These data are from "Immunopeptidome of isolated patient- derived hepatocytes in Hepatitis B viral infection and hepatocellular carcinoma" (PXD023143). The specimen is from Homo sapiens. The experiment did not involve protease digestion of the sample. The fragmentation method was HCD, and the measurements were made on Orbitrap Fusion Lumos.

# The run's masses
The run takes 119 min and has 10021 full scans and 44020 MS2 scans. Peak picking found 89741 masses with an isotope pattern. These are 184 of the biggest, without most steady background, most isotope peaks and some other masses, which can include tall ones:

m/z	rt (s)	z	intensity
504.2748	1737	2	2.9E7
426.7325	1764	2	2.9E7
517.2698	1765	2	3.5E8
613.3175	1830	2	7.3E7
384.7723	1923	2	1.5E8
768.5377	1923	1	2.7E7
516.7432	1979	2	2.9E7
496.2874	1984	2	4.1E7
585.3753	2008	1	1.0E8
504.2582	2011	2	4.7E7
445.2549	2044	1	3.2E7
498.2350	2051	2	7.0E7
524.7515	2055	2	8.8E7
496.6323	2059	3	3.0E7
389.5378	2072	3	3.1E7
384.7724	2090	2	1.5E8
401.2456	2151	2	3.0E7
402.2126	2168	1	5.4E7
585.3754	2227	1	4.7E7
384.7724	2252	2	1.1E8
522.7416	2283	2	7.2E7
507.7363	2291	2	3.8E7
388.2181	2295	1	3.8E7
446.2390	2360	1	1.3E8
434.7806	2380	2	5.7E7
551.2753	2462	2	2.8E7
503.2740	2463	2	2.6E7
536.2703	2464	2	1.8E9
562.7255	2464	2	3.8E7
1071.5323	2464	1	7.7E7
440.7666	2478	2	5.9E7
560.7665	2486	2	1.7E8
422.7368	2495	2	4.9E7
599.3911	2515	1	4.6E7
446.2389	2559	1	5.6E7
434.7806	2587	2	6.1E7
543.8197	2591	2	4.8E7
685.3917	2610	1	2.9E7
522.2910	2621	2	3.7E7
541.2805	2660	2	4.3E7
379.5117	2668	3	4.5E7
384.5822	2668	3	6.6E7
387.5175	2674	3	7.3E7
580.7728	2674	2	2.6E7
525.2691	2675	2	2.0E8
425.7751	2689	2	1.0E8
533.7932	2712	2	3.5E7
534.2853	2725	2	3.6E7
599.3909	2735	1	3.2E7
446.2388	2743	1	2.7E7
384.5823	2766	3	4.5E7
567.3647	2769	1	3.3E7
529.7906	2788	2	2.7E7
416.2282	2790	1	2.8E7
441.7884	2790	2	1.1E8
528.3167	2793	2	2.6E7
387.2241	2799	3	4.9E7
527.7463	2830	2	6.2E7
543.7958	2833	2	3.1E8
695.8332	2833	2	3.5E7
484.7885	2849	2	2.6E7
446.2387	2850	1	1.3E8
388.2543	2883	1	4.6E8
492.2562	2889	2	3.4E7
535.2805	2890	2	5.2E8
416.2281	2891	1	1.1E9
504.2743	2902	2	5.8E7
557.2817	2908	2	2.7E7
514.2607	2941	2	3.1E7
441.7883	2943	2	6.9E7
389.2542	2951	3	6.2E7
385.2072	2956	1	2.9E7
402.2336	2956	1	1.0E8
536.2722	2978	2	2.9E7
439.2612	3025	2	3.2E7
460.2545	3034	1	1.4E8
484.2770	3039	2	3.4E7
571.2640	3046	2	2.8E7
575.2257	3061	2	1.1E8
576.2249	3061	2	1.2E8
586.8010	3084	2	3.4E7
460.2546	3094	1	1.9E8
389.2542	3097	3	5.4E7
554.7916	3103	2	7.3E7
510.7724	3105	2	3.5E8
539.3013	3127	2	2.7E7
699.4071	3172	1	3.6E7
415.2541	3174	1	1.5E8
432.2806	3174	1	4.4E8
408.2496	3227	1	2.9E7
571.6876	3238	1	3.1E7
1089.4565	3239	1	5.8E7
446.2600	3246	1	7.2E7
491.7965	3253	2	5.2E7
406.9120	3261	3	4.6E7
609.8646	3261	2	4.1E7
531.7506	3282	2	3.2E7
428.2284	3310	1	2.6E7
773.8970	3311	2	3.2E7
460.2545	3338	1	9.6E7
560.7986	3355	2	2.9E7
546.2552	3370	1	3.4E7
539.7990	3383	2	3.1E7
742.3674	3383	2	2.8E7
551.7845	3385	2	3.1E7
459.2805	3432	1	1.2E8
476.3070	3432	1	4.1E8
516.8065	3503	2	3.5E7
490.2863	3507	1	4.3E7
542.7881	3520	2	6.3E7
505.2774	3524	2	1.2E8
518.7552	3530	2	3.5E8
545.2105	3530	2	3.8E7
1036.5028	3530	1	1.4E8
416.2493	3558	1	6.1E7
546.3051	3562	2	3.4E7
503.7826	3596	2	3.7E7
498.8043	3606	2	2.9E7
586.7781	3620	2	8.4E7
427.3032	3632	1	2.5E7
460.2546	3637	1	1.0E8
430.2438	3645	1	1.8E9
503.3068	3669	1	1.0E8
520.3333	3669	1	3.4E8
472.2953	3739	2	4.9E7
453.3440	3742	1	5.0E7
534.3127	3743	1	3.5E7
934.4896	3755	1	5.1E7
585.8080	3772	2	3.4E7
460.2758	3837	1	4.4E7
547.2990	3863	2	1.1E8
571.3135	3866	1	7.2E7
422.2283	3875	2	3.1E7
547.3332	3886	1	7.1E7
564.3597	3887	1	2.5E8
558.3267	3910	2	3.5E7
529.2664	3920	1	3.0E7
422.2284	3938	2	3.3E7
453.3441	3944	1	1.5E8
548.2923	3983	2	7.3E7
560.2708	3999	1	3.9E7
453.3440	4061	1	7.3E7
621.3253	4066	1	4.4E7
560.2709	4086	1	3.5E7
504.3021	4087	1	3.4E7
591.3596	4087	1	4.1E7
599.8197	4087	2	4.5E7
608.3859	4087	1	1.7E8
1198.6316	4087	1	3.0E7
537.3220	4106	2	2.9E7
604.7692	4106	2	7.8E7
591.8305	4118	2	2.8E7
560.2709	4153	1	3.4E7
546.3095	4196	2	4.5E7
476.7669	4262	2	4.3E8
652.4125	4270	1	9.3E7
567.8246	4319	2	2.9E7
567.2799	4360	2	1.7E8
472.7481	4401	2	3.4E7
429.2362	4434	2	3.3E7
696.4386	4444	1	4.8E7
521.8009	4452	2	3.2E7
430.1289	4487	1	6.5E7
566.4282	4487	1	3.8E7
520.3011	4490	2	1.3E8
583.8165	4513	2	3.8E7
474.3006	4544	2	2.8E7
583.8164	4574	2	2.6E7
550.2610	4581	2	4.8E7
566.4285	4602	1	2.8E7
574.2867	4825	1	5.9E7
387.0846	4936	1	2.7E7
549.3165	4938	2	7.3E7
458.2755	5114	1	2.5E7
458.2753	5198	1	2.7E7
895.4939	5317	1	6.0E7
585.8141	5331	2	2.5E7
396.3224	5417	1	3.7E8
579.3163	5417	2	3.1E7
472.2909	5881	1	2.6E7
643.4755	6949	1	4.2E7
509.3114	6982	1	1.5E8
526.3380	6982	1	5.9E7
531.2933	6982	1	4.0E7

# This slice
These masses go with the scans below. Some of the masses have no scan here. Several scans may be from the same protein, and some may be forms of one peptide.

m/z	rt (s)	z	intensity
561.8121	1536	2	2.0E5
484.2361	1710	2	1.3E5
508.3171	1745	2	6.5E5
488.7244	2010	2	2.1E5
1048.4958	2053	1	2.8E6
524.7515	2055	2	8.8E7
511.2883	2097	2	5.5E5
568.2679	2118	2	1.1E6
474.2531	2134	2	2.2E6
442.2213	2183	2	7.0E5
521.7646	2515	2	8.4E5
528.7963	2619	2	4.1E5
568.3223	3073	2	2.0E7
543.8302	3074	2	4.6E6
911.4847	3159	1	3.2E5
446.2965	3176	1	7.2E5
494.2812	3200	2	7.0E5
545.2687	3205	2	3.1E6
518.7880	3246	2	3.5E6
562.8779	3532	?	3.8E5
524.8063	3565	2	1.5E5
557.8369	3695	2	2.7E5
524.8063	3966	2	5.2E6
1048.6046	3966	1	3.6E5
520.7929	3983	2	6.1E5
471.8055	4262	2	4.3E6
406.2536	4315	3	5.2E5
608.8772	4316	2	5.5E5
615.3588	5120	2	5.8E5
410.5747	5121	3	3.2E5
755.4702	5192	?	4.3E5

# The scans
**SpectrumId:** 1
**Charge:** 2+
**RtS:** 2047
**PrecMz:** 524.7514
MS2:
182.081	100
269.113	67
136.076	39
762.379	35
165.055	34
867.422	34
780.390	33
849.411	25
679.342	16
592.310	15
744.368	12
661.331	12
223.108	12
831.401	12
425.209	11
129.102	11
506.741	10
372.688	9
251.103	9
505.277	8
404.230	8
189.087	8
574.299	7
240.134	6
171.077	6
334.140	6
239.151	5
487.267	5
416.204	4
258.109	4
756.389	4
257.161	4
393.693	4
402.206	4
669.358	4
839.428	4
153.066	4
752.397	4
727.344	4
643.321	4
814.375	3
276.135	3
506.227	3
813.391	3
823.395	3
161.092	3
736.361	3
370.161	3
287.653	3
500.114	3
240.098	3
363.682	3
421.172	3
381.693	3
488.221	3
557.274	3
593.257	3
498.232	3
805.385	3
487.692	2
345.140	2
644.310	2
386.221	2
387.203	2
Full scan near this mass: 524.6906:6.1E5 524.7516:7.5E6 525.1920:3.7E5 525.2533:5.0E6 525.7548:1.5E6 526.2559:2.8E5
Top candidate: KQFTSSTSY
Confidence in the match: 99%
From: Fibrinogen alpha chain (FGA, P02671)
Peaks accounted for:
182.081	y1 +Y
269.113	y2 +S
370.161	y3 +T
257.161	b2 +KQ
404.230	b3 +F
505.277	b4 +T
592.310	b5 +S
679.342	b6 +S
780.390	b7 +T
867.422	b8 +S
251.103	y2-H2O
239.151	b2-H2O
240.134	b2-NH3
386.221	b3-H2O
387.203	b3-NH3
487.267	b4-H2O
574.299	b5-H2O
287.653	b5-H2O^2+
661.331	b6-H2O
762.379	b7-H2O
381.693	b7-H2O^2+
849.411	b8-H2O
425.209	b8-H2O^2+
752.397	a7
839.428	a8
161.092	internal TS-CO
171.077	internal TS-H2O
189.087	internal TS
276.135	internal QF
136.076	Y immonium

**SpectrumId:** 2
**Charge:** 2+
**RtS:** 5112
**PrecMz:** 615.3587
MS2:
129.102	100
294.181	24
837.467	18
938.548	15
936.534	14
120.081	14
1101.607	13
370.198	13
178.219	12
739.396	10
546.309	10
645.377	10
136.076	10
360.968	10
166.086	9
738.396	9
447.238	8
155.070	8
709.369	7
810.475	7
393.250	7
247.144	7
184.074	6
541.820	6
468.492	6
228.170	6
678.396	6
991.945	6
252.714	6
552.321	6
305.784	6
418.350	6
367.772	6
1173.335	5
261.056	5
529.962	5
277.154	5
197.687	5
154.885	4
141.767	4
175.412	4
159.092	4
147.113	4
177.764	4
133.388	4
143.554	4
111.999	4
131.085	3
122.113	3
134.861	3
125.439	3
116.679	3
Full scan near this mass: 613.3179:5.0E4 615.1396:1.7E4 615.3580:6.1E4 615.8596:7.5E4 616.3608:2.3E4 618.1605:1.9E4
Top candidate: KYFLWVVKF
Confidence in the match: 99%
From: Growth factor receptor-bound protein 2 (GRB2, P62993)
Peaks accounted for:
166.086	y1 +F
294.181	y2 +K
393.250	y3 +V
678.396	y5 +WV
938.548	y7 +FL
1101.607	y8 +Y
552.321	b4
738.396	b5 +W
837.467	b6 +V
936.534	b7 +V
277.154	y2-NH3
447.238	internal FLW
546.309	internal FLWV
120.081	F immonium
136.076	Y immonium
159.092	W immonium

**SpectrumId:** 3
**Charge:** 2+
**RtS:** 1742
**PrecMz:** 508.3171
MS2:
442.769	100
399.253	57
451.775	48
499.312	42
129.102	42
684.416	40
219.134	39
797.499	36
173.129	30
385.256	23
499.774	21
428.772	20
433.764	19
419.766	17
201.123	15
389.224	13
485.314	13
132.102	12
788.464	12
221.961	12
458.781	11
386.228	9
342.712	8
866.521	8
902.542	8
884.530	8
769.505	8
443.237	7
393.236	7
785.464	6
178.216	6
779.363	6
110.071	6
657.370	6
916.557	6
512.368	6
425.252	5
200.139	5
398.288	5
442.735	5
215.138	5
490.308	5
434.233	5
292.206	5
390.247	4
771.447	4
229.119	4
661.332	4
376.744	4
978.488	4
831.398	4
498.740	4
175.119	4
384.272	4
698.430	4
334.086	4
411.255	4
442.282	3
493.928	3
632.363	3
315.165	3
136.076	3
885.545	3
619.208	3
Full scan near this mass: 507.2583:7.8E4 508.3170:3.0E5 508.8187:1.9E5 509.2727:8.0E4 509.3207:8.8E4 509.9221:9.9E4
Top candidate: VKRKGDLSL
Confidence in the match: 99%
From: Tripartite motif-containing protein 26 (TRIM26, Q12899)
Peaks accounted for:
132.102	y1 +L
219.134	y2 +S
632.363	y6
788.464	y7 +R
916.557	y8 +K
458.781	y8^2+
384.272	b3 +VKR
512.368	b4 +K
684.416	b6 +GD
342.712	b6^2+
797.499	b7 +L
399.253	b7^2+
884.530	b8 +S
442.769	b8^2+
201.123	y2-H2O
390.247	b7-H2O^2+
866.521	b8-H2O
433.764	b8-H2O^2+
769.505	a7
499.312	parent-H2O^2+
229.119	internal DL

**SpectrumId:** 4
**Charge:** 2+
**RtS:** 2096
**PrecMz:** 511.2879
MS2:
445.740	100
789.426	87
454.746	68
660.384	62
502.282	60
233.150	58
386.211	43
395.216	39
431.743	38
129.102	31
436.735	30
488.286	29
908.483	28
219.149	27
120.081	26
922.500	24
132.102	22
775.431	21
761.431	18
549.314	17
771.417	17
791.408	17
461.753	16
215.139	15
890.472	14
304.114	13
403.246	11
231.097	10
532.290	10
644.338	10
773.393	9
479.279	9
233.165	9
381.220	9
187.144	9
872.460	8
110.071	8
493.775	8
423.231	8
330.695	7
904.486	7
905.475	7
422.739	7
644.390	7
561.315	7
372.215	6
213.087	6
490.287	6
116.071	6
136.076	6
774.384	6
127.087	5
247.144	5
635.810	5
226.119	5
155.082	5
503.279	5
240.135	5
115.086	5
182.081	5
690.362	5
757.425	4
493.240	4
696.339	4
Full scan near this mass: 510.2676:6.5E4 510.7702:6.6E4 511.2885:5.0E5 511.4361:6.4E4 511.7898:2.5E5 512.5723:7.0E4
Top candidate: VFREKETL
Confidence in the match: 99%
From: GTPase IMAP family member 8 (GIMAP8, Q8ND71)
Peaks accounted for:
132.102	y1 +L
233.150	y2 +T
490.287	y4 +KE
775.431	y6 +RE
922.500	y7 +F
461.753	y7^2+
247.144	b2 +VF
403.246	b3 +R
532.290	b4 +E
660.384	b5 +K
330.695	b5^2+
789.426	b6 +E
395.216	b6^2+
890.472	b7 +T
445.740	b7^2+
215.139	y2-H2O
757.425	y6-H2O
904.486	y7-H2O
905.475	y7-NH3
771.417	b6-H2O
872.460	b7-H2O
436.735	b7-H2O^2+
219.149	a2
761.431	a6
502.282	parent-H2O^2+
213.087	internal ET-H2O
231.097	internal ET
561.315	internal FREK
120.081	F immonium

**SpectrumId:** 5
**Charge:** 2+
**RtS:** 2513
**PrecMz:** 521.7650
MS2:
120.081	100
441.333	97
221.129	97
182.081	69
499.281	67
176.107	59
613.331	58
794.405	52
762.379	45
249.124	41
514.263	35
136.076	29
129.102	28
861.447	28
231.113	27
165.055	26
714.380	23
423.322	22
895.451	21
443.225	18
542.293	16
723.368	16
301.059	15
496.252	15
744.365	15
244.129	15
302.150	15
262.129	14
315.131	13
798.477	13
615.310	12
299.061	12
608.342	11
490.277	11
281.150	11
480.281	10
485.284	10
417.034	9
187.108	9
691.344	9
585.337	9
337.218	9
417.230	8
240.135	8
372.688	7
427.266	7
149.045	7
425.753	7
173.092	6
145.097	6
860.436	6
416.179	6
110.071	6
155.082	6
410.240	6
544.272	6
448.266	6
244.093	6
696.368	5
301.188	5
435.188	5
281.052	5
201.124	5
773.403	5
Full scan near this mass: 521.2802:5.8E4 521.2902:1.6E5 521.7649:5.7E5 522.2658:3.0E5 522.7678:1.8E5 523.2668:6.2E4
Top candidate: FTADQKAVY
Confidence in the match: 99%
From: Xaa-Pro dipeptidase (PEPD, P12955)
Peaks accounted for:
182.081	y1 +Y
281.150	y2 +V
480.281	y4 +KA
608.342	y5 +Q
723.368	y6 +D
794.405	y7 +A
895.451	y8 +T
249.124	b2 +FT
435.188	b4 +AD
691.344	b6 +QK
762.379	b7 +A
861.447	b8 +V
231.113	b2-H2O
302.150	b3-H2O
744.365	b7-H2O
372.688	b7-H2O^2+
221.129	a2
145.097	internal TA-CO
155.082	internal TA-H2O
173.092	internal TA
244.093	internal DQ
315.131	internal ADQ
416.179	internal TADQ
427.266	internal QKAV
443.225	internal ADQK
120.081	F immonium
136.076	Y immonium

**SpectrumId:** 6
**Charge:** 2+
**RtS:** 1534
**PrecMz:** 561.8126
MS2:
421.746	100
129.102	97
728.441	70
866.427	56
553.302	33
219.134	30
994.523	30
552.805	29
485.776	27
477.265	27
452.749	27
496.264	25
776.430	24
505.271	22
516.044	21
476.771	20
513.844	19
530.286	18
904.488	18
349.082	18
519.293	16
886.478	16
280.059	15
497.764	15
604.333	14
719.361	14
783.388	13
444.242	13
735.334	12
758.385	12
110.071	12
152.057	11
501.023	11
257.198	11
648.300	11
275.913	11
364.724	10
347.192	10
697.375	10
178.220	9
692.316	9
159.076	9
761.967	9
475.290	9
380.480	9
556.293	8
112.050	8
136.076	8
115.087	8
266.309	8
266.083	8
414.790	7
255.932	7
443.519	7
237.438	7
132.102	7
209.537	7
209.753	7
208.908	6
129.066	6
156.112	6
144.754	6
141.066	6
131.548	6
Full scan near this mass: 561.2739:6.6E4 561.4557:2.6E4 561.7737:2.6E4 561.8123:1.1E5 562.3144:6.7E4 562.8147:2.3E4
Top candidate: KKFDEKQSL
Confidence in the match: 99%
From: Protein HEXIM1 (HEXIM1, O94992)
Peaks accounted for:
132.102	y1 +L
219.134	y2 +S
347.192	y3 +Q
475.290	y4 +K
604.333	y5 +E
719.361	y6 +D
866.427	y7 +F
994.523	y8 +K
497.764	y8^2+
257.198	b2 +KK
519.293	b4 +FD
776.430	b6 +EK
904.488	b7 +Q
452.749	b7^2+
496.264	b8^2+ +S
886.478	b7-H2O
444.242	b7-NH3^2+
552.805	parent-H2O^2+
553.302	parent-NH3^2+

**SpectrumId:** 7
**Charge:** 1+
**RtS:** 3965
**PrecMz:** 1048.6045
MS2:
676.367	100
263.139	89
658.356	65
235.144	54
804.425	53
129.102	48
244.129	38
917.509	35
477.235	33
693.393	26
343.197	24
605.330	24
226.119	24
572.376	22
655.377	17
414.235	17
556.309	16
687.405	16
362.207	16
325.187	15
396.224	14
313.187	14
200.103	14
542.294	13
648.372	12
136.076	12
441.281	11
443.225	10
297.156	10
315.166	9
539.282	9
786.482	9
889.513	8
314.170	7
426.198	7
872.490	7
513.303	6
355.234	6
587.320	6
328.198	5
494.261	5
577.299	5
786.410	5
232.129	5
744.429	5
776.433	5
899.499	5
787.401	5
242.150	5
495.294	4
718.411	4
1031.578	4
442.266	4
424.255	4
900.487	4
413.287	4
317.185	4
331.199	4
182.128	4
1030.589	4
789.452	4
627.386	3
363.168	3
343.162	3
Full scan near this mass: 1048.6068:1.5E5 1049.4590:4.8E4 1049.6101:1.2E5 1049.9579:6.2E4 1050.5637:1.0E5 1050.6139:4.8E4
Top candidate: YVVDKAQLL
Confidence in the match: 99%
From: Sulfotransferase 2A1 (SULT2A1, Q06520)
Peaks accounted for:
572.376	y5
687.405	y6 +D
263.139	b2 +YV
362.207	b3 +V
477.235	b4 +D
605.330	b5 +K
676.367	b6 +A
804.425	b7 +Q
917.509	b8 +L
355.234	y3-H2O
587.320	b5-H2O
658.356	b6-H2O
786.410	b7-H2O
787.401	b7-NH3
899.499	b8-H2O
900.487	b8-NH3
235.144	a2
648.372	a6
776.433	a7
889.513	a8
1030.589	parent-H2O
1031.578	parent-NH3
200.103	internal AQ
242.150	internal QL
244.129	internal DK
313.187	internal AQL
314.170	internal VVD
315.166	internal DKA
328.198	internal KAQ
343.197	internal VDK
414.235	internal VDKA
441.281	internal KAQL
442.266	internal VVDK
443.225	internal DKAQ
136.076	Y immonium

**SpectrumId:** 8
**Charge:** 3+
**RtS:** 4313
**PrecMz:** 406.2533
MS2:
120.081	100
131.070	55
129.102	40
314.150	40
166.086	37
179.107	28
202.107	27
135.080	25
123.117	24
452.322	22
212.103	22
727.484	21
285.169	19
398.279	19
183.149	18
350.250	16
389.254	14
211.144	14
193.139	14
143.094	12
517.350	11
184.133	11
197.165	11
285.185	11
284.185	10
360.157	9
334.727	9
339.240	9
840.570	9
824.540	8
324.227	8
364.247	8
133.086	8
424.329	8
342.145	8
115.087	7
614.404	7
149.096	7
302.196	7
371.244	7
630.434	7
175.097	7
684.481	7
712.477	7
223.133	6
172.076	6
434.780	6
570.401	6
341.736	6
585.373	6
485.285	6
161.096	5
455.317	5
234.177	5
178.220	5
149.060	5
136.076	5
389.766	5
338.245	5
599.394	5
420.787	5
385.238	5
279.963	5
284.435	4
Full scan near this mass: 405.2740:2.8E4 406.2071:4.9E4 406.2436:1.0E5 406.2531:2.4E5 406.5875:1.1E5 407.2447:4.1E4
Top candidate: KFLKPIIPNF
Confidence in the match: 99%
From: Protocadherin beta-16 (PCDHB16, Q9NRJ7) (or a close relative)
Peaks accounted for:
166.086	y1 +F
389.254	b3 +KFL
517.350	b4 +K
614.404	b5 +P
727.484	b6 +I
364.247	b6^2+
840.570	b7 +I
420.787	b7^2+
360.157	y3-NH3
371.244	b3-H2O
324.227	internal PII
339.240	internal LKP
452.322	internal LKPI
120.081	F immonium

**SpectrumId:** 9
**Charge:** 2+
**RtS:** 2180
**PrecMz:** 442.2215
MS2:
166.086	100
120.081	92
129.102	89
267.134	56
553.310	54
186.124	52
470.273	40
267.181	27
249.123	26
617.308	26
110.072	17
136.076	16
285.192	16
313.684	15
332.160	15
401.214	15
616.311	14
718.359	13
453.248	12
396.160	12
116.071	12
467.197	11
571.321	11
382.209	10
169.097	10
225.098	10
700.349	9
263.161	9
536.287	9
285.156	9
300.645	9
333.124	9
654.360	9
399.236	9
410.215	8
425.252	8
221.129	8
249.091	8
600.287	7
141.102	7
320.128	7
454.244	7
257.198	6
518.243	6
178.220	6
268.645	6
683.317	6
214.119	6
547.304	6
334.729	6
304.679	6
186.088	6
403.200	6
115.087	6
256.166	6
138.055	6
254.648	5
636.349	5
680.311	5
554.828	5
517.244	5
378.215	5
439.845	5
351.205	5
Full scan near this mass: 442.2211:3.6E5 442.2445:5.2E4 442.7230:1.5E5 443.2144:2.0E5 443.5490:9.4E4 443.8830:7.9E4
Top candidate: GKVNAM(ox)TF
Confidence in the match: 99%
From: BOS complex subunit NOMO2 (NOMO2, Q5JPE7) (or a close relative)
Peaks accounted for:
166.086	y1 +F
267.134	y2 +T
186.124	b2 +GK
285.192	b3 +V
399.236	b4 +N
470.273	b5 +A
617.308	b6 +M(ox)
718.359	b7 +T
249.123	y2-H2O
396.160	y3-H2O
467.197	y4-H2O
680.311	y6-H2O
169.097	b2-NH3
267.181	b3-H2O
382.209	b4-NH3
453.248	b5-NH3
553.310	b6-CH4SO
600.287	b6-NH3
300.645	b6-NH3^2+
654.360	b7-CH4SO
700.349	b7-H2O
257.198	a3
186.088	internal NA
214.119	internal VN
249.091	internal M(ox)T
285.156	internal VNA
320.128	internal AM(ox)T
333.124	internal NAM(ox)
120.081	F immonium

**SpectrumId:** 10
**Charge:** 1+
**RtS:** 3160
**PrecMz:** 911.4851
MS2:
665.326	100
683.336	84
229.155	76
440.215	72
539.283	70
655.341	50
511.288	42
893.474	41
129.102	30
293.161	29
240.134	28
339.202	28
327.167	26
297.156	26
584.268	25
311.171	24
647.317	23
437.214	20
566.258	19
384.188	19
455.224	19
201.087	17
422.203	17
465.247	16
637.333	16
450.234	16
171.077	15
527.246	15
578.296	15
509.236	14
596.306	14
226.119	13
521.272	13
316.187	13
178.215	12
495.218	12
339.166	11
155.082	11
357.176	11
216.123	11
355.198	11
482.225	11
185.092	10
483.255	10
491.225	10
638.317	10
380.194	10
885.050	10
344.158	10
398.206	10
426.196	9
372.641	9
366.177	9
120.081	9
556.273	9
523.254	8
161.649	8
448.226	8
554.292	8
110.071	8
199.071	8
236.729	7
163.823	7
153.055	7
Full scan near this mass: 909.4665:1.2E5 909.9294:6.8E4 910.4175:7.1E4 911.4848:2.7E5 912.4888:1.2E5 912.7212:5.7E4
Top candidate: (pyro)-QKAEVGSPL
Confidence in the match: 98%
From: CDGSH iron-sulfur domain-containing protein 3, mitochondrial (CISD3, P0C7P0)
Peaks accounted for:
229.155	y2 +PL
316.187	y3 +S
240.134	b2 +(pyro)-QK
311.171	b3 +A
440.215	b4 +E
539.283	b5 +V
596.306	b6 +G
683.336	b7 +S
355.198	y4-H2O
422.203	b4-H2O
521.272	b5-H2O
578.296	b6-H2O
665.326	b7-H2O
511.288	a5
655.341	a7
893.474	parent-H2O
185.092	internal SP
201.087	internal AE
357.176	internal AEVG

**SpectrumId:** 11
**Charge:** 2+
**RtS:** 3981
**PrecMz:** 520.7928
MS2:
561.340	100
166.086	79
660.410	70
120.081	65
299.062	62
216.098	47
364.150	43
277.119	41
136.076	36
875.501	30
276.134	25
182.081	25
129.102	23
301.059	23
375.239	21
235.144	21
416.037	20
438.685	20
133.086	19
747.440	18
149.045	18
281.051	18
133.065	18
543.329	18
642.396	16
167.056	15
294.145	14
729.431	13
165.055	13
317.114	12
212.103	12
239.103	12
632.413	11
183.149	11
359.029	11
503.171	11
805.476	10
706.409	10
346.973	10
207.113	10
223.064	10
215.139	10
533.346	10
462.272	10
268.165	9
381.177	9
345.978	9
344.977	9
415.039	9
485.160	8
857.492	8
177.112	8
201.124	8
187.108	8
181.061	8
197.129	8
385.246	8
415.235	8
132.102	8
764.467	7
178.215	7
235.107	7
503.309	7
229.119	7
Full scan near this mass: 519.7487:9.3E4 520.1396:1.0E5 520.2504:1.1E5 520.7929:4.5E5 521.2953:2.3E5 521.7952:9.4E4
Top candidate: KFVSVVSQF
Confidence in the match: 99%
From: Disheveled-associated activator of morphogenesis 1 (DAAM1, Q9Y4D1)
Peaks accounted for:
166.086	y1 +F
294.145	y2 +Q
381.177	y3 +S
375.239	b3 +KFV
462.272	b4 +S
561.340	b5 +V
660.410	b6 +V
747.440	b7 +S
875.501	b8 +Q
276.134	y2-H2O
277.119	y2-NH3
364.150	y3-NH3
543.329	b5-H2O
642.396	b6-H2O
729.431	b7-H2O
857.492	b8-H2O
533.346	a5
632.413	a6
187.108	internal VS
216.098	internal SQ
385.246	internal VSVV
120.081	F immonium

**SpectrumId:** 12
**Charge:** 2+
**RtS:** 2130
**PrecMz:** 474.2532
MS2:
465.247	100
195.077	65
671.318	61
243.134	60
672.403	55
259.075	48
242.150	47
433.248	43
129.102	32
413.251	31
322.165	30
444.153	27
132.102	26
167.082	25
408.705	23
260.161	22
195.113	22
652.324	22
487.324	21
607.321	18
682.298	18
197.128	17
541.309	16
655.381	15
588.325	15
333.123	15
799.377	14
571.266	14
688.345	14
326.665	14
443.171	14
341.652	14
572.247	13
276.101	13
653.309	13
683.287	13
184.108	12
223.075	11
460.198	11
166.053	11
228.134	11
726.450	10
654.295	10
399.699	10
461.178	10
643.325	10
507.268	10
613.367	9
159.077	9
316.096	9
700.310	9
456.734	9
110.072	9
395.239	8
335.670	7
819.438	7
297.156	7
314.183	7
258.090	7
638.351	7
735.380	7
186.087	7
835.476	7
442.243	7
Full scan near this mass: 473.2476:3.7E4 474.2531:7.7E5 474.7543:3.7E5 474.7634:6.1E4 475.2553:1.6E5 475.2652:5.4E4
Top candidate: QM(ox)GQKVQL
Confidence in the match: 99%
From: Guanylate-binding protein 1 (GBP1, P32455) (or a close relative)
Peaks accounted for:
132.102	y1 +L
260.161	y2 +Q
487.324	y4 +KV
672.403	y6 +GQ
819.438	y7 +M(ox)
276.101	b2 +QM(ox)
333.123	b3 +G
461.178	b4 +Q
688.345	b6 +KV
408.705	b7^2+ +Q
242.150	y2-H2O
243.134	y2-NH3
655.381	y6-NH3
258.090	b2-H2O
259.075	b2-NH3
316.096	b3-NH3
443.171	b4-H2O
444.153	b4-NH3
571.266	b5-H2O
572.247	b5-NH3
671.318	b6-NH3
335.670	b6-H2O^2+
799.377	b7-NH3
399.699	b7-H2O^2+
465.247	parent-H2O^2+
186.087	internal GQ
228.134	internal VQ
314.183	internal GQK
413.251	internal GQKV

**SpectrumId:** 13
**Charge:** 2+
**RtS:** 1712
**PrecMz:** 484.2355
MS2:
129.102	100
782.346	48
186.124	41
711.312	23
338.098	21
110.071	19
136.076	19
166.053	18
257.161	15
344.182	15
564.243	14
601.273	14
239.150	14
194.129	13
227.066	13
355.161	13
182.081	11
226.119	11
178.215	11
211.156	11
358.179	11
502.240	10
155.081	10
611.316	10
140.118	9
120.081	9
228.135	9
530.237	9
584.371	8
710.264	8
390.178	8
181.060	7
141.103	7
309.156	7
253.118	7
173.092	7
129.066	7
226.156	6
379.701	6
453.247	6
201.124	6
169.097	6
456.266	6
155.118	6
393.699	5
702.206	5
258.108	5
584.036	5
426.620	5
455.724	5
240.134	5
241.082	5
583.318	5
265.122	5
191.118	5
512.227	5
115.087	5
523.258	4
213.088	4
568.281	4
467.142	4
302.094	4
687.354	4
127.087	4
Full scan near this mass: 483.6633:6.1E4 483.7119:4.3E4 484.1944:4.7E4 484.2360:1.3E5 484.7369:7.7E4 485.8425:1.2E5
Top candidate: GKAFSSHAY
Confidence in the match: 99%
From: Zinc finger protein 74 (ZNF74, Q16587)
Peaks accounted for:
182.081	y1 +Y
253.118	y2 +A
390.178	y3 +H
564.243	y5 +SS
711.312	y6 +F
782.346	y7 +A
455.724	y8^2+ +K
186.124	b2 +GK
257.161	b3 +A
358.179	b7^2+
393.699	b8^2+ +A
169.097	b2-NH3
239.150	b3-H2O
240.134	b3-NH3
110.071	H immonium
120.081	F immonium
136.076	Y immonium

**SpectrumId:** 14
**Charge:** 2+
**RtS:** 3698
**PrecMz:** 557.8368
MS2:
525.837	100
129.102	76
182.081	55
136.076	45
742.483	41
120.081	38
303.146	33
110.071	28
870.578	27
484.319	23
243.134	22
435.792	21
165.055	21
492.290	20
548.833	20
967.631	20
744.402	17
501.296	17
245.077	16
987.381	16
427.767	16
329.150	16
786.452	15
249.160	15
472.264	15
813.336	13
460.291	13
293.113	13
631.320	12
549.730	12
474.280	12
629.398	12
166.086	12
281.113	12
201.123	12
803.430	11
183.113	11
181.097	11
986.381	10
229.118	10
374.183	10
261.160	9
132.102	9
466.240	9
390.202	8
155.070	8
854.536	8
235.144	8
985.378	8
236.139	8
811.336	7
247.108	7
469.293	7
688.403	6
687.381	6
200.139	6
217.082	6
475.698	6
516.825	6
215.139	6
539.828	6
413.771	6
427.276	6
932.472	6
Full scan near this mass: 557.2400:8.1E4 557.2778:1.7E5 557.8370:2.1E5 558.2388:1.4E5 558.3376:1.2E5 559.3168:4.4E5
Top candidate: M(ox)PKLRVLEL
Confidence in the match: 99%
From: F-box/LRR-repeat protein 12 (FBXL12, Q9NXK8)
Peaks accounted for:
132.102	y1 +L
629.398	y5
742.483	y6 +L
870.578	y7 +K
435.792	y7^2+
967.631	y8 +P
484.319	y8^2+
854.536	b7
427.767	b7^2+
492.290	b8^2+ +E
243.134	y2-H2O
427.276	y7-NH3^2+
181.097	b2-CH4SO
525.837	parent-CH4SO^2+
548.833	parent-H2O^2+

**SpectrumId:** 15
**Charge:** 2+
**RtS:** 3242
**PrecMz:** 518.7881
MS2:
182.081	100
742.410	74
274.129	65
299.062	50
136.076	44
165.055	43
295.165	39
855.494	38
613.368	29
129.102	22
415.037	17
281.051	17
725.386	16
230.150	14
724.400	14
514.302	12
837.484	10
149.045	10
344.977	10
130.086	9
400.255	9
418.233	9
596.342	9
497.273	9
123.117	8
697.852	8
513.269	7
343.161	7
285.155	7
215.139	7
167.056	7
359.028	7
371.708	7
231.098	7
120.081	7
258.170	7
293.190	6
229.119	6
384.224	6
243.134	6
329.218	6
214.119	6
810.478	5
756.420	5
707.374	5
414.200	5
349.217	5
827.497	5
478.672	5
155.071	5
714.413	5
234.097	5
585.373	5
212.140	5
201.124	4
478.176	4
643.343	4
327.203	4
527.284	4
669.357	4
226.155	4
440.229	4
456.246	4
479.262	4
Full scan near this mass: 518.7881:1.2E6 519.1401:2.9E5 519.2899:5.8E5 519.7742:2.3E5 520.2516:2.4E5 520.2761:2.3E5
Top candidate: TKVANVELY
Confidence in the match: 98%
From: Clathrin heavy chain 1 (CLTC, Q00610)
Peaks accounted for:
182.081	y1 +Y
295.165	y2 +L
230.150	b2 +TK
329.218	b3 +V
400.255	b4 +A
514.302	b5 +N
613.368	b6 +V
742.410	b7 +E
371.708	b7^2+
855.494	b8 +L
212.140	b2-H2O
497.273	b5-NH3
596.342	b6-NH3
724.400	b7-H2O
725.386	b7-NH3
837.484	b8-H2O
585.373	a6
714.413	a7
827.497	a8
201.124	internal VE-CO
214.119	internal NV
215.139	internal EL-CO
229.119	internal VE
243.134	internal EL
285.155	internal VAN
343.161	internal NVE
384.224	internal VANV
414.200	internal ANVE
456.246	internal NVEL
136.076	Y immonium

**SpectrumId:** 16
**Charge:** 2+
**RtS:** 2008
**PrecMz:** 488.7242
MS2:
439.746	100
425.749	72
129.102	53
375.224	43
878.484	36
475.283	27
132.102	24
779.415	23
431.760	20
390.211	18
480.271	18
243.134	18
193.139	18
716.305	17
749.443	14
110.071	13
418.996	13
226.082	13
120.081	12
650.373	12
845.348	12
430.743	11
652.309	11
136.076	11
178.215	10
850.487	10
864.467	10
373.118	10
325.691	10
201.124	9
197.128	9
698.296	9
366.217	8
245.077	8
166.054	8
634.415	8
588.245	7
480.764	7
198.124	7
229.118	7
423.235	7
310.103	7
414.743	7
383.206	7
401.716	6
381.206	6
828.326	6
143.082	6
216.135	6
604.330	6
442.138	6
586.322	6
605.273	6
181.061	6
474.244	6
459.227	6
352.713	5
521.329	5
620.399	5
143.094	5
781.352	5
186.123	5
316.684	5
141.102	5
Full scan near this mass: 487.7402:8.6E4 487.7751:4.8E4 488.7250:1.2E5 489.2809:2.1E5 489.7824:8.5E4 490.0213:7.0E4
Top candidate: (pyro)-QNM(ox)SKQEL
Confidence in the match: 85%
From: Protein HEXIM1 (HEXIM1, O94992)
Peaks accounted for:
132.102	y1 +L
604.330	y5
226.082	b2 +(pyro)-QN
373.118	b3 +M(ox)
588.245	b5 +SK
716.305	b6 +Q
845.348	b7 +E
243.134	y2-H2O
586.322	y5-H2O
442.138	b4-H2O
652.309	b6-CH4SO
698.296	b6-H2O
781.352	b7-CH4SO
828.326	b7-NH3

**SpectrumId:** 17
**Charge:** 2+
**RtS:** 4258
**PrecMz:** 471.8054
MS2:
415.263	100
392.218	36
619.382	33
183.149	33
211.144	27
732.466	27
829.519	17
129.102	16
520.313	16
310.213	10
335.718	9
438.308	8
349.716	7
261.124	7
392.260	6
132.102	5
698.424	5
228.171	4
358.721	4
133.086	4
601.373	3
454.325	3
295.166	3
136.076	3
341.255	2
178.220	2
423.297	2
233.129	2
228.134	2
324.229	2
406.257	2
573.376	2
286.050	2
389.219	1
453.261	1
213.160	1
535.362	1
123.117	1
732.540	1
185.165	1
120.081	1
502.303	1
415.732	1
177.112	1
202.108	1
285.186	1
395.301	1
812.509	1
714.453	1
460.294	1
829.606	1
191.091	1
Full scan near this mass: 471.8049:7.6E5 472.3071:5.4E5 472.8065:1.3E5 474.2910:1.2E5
Top candidate: LPLVKPYL
Confidence in the match: 99%
From: Clathrin heavy chain 1 (CLTC, Q00610) (or a close relative)
Peaks accounted for:
132.102	y1 +L
295.166	y2 +Y
392.218	y3 +P
520.313	y4 +K
619.382	y5 +V
732.466	y6 +L
829.519	y7 +P
415.263	y7^2+
211.144	b2 +LP
324.229	b3 +L
423.297	b4 +V
406.257	b7^2+ +KPY
502.303	y4-H2O
183.149	a2
395.301	a4
185.165	internal LV-CO
213.160	internal LV
228.171	internal VK
233.129	internal PY-CO
261.124	internal PY
310.213	internal PLV
341.255	internal LVK
389.219	internal KPY
438.308	internal PLVK
535.362	internal PLVKP
698.424	internal PLVKPY
136.076	Y immonium

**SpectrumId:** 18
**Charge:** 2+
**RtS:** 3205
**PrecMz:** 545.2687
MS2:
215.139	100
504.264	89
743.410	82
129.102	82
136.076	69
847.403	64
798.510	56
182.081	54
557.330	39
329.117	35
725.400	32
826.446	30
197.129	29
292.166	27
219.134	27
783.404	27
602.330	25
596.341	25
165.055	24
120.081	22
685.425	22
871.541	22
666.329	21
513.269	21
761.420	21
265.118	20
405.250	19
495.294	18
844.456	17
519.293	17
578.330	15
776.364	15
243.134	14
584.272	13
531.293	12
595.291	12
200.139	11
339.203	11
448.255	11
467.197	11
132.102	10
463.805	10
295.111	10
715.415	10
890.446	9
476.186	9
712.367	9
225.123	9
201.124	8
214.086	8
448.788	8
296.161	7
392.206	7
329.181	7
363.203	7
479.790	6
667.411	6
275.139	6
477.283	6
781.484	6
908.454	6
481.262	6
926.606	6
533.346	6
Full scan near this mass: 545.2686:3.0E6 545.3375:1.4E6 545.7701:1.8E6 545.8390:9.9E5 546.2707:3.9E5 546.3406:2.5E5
Top candidate: EIAKATFM(ox)Y
Confidence in the match: 99%
From: Clathrin interactor 1 (CLINT1, Q14677)
Peaks accounted for:
182.081	y1 +Y
329.117	y2 +M(ox)
476.186	y3 +F
776.364	y6 +KAT
847.403	y7 +A
243.134	b2 +EI
761.420	b7
908.454	b8 +M(ox)
265.118	y2-CH4SO
584.272	y5-CH4SO
712.367	y6-CH4SO
783.404	y7-CH4SO
225.123	b2-H2O
296.161	b3-H2O
495.294	b5-H2O
596.341	b6-H2O
743.410	b7-H2O
844.456	b8-CH4SO
890.446	b8-H2O
215.139	a2
513.269	parent-CH4SO^2+
448.255	internal KATF
467.197	internal ATFM(ox)
120.081	F immonium
136.076	Y immonium

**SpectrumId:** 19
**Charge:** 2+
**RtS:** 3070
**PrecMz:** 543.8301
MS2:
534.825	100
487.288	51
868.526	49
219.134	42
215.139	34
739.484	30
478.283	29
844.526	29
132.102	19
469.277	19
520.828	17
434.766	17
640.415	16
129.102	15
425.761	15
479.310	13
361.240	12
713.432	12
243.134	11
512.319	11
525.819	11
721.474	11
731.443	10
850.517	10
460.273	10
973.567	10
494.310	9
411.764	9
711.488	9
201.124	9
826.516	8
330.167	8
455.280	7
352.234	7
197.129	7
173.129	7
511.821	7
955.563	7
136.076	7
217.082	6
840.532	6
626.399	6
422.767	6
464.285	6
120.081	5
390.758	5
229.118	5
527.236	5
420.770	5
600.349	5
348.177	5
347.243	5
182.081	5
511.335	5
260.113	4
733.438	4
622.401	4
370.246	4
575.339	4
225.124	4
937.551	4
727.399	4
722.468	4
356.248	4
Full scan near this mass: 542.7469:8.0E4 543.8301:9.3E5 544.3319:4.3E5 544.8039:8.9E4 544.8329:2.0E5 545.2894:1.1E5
Top candidate: ELLRKVESL
Confidence in the match: 99%
From: GTPase IMAP family member 8 (GIMAP8, Q8ND71)
Peaks accounted for:
132.102	y1 +L
219.134	y2 +S
348.177	y3 +E
575.339	y5 +KV
731.443	y6 +R
844.526	y7 +L
422.767	y7^2+
479.310	y8^2+ +L
243.134	b2 +EL
512.319	b4 +LR
640.415	b5 +K
739.484	b6 +V
370.246	b6^2+
868.526	b7 +E
434.766	b7^2+
955.563	b8 +S
478.283	b8^2+
201.124	y2-H2O
330.167	y3-H2O
713.432	y6-H2O
826.516	y7-H2O
225.124	b2-H2O
494.310	b4-H2O
622.401	b5-H2O
721.474	b6-H2O
361.240	b6-H2O^2+
850.517	b7-H2O
425.761	b7-H2O^2+
937.551	b8-H2O
469.277	b8-H2O^2+
215.139	a2
711.488	a6
840.532	a7
534.825	parent-H2O^2+
217.082	internal ES
229.118	internal VE

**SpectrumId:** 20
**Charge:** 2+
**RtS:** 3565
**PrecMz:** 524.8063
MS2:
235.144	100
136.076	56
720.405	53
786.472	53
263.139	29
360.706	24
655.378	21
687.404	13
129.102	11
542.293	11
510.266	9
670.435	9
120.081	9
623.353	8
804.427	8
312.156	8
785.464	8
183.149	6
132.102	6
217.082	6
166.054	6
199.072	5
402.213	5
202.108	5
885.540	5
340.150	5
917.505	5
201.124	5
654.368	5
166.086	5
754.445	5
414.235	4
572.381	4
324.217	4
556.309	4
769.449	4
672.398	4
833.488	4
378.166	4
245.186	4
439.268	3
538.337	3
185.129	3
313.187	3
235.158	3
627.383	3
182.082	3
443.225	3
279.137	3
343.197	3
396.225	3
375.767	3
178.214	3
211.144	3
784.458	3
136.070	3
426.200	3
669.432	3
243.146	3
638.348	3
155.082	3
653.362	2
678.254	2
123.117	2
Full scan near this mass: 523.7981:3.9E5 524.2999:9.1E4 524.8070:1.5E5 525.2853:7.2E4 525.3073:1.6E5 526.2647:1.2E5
Same neutral mass as scan 7, in a different charge state, but 7 min earlier. The peaks in common include that scan's b2, b7, b8, y5 and y6.
Top candidate: YVVDKAQLL
Confidence in the match: 99%
From: Sulfotransferase 2A1 (SULT2A1, Q06520)
Peaks accounted for:
132.102	y1 +L
245.186	y2 +L
572.381	y5 +KAQ
687.404	y6 +D
786.472	y7 +V
885.540	y8 +V
263.139	b2 +YV
804.427	b7
917.505	b8 +L
769.449	y7-NH3
235.144	a2
313.187	internal AQL
343.197	internal VDK
414.235	internal VDKA
443.225	internal DKAQ
136.076	Y immonium

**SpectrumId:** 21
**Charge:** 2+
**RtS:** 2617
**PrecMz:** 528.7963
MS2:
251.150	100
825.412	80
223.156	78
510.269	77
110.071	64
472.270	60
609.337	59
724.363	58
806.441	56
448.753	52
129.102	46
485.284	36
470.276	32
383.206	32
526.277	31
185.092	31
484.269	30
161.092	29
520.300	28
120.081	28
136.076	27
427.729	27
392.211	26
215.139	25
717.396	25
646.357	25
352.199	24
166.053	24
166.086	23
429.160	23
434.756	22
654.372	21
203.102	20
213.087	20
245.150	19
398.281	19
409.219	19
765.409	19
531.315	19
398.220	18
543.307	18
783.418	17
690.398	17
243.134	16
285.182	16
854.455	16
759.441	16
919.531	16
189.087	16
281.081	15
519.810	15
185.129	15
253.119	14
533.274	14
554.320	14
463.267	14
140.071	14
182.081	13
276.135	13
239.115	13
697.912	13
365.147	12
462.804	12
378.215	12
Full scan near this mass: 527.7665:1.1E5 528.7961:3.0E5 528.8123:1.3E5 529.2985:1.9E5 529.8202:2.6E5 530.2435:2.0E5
Top candidate: HLFQKELAA
Confidence in the match: 99%
From: Guanylate-binding protein 1 (GBP1, P32455)
Peaks accounted for:
161.092	y2 +AA
531.315	y5 +KEL
806.441	y7 +FQ
919.531	y8 +L
251.150	b2 +HL
398.220	b3 +F
526.277	b4 +Q
654.372	b5 +K
783.418	b6 +E
392.211	b6^2+
448.753	b7^2+ +L
484.269	b8^2+ +A
765.409	b6-H2O
383.206	b6-H2O^2+
223.156	a2
533.274	internal FQKE
110.071	H immonium
120.081	F immonium

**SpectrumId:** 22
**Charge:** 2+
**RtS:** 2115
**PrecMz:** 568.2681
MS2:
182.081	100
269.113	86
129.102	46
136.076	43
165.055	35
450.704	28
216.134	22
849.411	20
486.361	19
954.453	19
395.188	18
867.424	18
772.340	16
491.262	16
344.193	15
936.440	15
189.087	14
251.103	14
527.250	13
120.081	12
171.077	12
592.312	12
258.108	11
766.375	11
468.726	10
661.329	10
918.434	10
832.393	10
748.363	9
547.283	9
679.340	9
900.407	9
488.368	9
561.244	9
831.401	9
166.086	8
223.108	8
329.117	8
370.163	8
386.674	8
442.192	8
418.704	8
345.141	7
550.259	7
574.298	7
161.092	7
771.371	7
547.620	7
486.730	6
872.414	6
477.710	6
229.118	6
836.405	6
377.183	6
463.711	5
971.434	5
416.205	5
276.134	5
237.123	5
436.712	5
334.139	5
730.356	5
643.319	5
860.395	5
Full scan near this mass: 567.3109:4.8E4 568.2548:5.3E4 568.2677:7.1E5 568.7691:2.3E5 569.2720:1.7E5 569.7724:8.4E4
Compared with scan 1, the neutral mass is about 87.03 Da heavier. The peaks in common include scan 1's y1, y2 and y3. Moved by the same mass: that scan's b2 to 344.193 (b3 here), b3 to 491.262 (b4 here), b4 to 592.312 (b5 here), b5 to 679.340 (b6 here), b6 to 766.375 (b7 here).
Top candidate: SKQFTSSTSY
Confidence in the match: 99%
From: Fibrinogen alpha chain (FGA, P02671)
Peaks accounted for:
182.081	y1 +Y
269.113	y2 +S
370.163	y3 +T
216.134	b2 +SK
344.193	b3 +Q
491.262	b4 +F
592.312	b5 +T
679.340	b6 +S
766.375	b7 +S
867.424	b8 +T
954.453	b9 +S
251.103	y2-H2O
574.298	b5-H2O
661.329	b6-H2O
748.363	b7-H2O
849.411	b8-H2O
936.440	b9-H2O
468.726	b9-H2O^2+
161.092	internal TS-CO
171.077	internal TS-H2O
189.087	internal TS
276.134	internal QF
377.183	internal QFT
120.081	F immonium
136.076	Y immonium

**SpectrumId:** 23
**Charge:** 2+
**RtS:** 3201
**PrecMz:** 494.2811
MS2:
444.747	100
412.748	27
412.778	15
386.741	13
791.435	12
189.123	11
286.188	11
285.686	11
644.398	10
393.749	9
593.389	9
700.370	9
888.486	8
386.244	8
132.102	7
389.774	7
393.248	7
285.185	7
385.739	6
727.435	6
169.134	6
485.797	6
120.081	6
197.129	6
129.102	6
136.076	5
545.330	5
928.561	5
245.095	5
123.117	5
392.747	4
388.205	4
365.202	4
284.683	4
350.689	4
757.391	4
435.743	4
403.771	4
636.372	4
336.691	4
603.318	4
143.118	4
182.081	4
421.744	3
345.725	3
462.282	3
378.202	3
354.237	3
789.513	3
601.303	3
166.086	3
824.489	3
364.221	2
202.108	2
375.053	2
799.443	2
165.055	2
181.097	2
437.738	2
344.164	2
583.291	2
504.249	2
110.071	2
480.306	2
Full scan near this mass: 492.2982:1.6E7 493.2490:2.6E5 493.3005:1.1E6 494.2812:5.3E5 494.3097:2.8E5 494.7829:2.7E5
Top candidate: VPM(ox)VKEVGL
Confidence in the match: 99%
From: Focal adhesion kinase 1 (PTK2, Q05397)
Peaks accounted for:
132.102	y1 +L
189.123	y2 +G
545.330	y5 +KEV
644.398	y6 +V
791.435	y7 +M(ox)
888.486	y8 +P
444.747	y8^2+
197.129	b2 +VP
344.164	b3 +M(ox)
700.370	b6 +VKE
350.689	b6^2+
799.443	b7 +V
727.435	y7-CH4SO
824.489	y8-CH4SO
412.748	y8-CH4SO^2+
435.743	y8-H2O^2+
636.372	b6-CH4SO
169.134	a2
462.282	parent-CH4SO^2+
245.095	internal PM(ox)
504.249	internal M(ox)VKE
601.303	internal PM(ox)VKE

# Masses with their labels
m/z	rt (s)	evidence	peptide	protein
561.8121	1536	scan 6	KKFDEKQSL	HEXIM1
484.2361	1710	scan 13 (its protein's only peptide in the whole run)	GKAFSSHAY	ZNF74 (rests on one peptide)
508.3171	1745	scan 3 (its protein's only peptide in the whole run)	VKRKGDLSL	TRIM26 (rests on one peptide)
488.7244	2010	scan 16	(pyro)-QNM(ox)SKQEL	HEXIM1
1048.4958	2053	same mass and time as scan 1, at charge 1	KQFTSSTSY	FGA
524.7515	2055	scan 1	KQFTSSTSY	FGA
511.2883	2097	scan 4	VFREKETL	GIMAP8
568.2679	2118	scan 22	SKQFTSSTSY	FGA
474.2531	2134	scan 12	QM(ox)GQKVQL	GBP1 (or a close relative)
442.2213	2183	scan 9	GKVNAM(ox)TF	NOMO2 (or a close relative)
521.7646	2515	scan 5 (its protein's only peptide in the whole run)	FTADQKAVY	PEPD (rests on one peptide)
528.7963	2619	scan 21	HLFQKELAA	GBP1
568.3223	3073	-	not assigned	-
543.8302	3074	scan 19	ELLRKVESL	GIMAP8
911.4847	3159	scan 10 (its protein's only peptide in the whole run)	(pyro)-QKAEVGSPL	CISD3 (rests on one peptide)
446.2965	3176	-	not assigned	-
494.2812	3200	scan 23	VPM(ox)VKEVGL	PTK2
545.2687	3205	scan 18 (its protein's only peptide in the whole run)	EIAKATFM(ox)Y	CLINT1 (rests on one peptide)
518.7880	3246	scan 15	TKVANVELY	CLTC
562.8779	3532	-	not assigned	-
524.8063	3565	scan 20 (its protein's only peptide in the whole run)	YVVDKAQLL	SULT2A1 (rests on one peptide)
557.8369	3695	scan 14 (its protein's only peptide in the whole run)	M(ox)PKLRVLEL	FBXL12 (rests on one peptide)
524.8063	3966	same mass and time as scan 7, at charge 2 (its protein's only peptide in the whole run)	YVVDKAQLL	SULT2A1 (rests on one peptide)
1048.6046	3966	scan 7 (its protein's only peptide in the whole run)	YVVDKAQLL	SULT2A1 (rests on one peptide)
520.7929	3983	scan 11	KFVSVVSQF	DAAM1
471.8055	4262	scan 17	LPLVKPYL	CLTC (or a close relative)
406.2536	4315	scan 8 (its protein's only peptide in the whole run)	KFLKPIIPNF	PCDHB16 (or a close relative) (rests on one peptide)
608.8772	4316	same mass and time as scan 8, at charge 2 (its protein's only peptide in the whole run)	KFLKPIIPNF	PCDHB16 (or a close relative) (rests on one peptide)
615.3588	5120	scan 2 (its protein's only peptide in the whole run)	KYFLWVVKF	GRB2 (rests on one peptide)
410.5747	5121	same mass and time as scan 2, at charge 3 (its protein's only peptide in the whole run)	KYFLWVVKF	GRB2 (rests on one peptide)
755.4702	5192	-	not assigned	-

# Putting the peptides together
- Scans 1 and 22: 2 peptides of Fibrinogen alpha chain (FGA, P02671). These scans cover residues 580-589 of its 866 residues.
- Scans 4 and 19: 2 peptides of GTPase IMAP family member 8 (GIMAP8, Q8ND71). These scans cover residues 184-192 and 432-439 of its 665 residues.
- Scans 6 and 16: 2 peptides of Protein HEXIM1 (HEXIM1, O94992). These scans cover residues 176-184 and 280-287 of its 359 residues.
- Scans 12 and 21: 2 peptides of Guanylate-binding protein 1 (GBP1, P32455). These scans cover residues 338-345 and 378-386 of its 592 residues. 1 of the peptides could also come from a close relative.
- Scans 15 and 17: 2 peptides of Clathrin heavy chain 1 (CLTC, Q00610). These scans cover residues 1396-1404 and 1445-1452 of its 1675 residues. 1 of the peptides could also come from a close relative.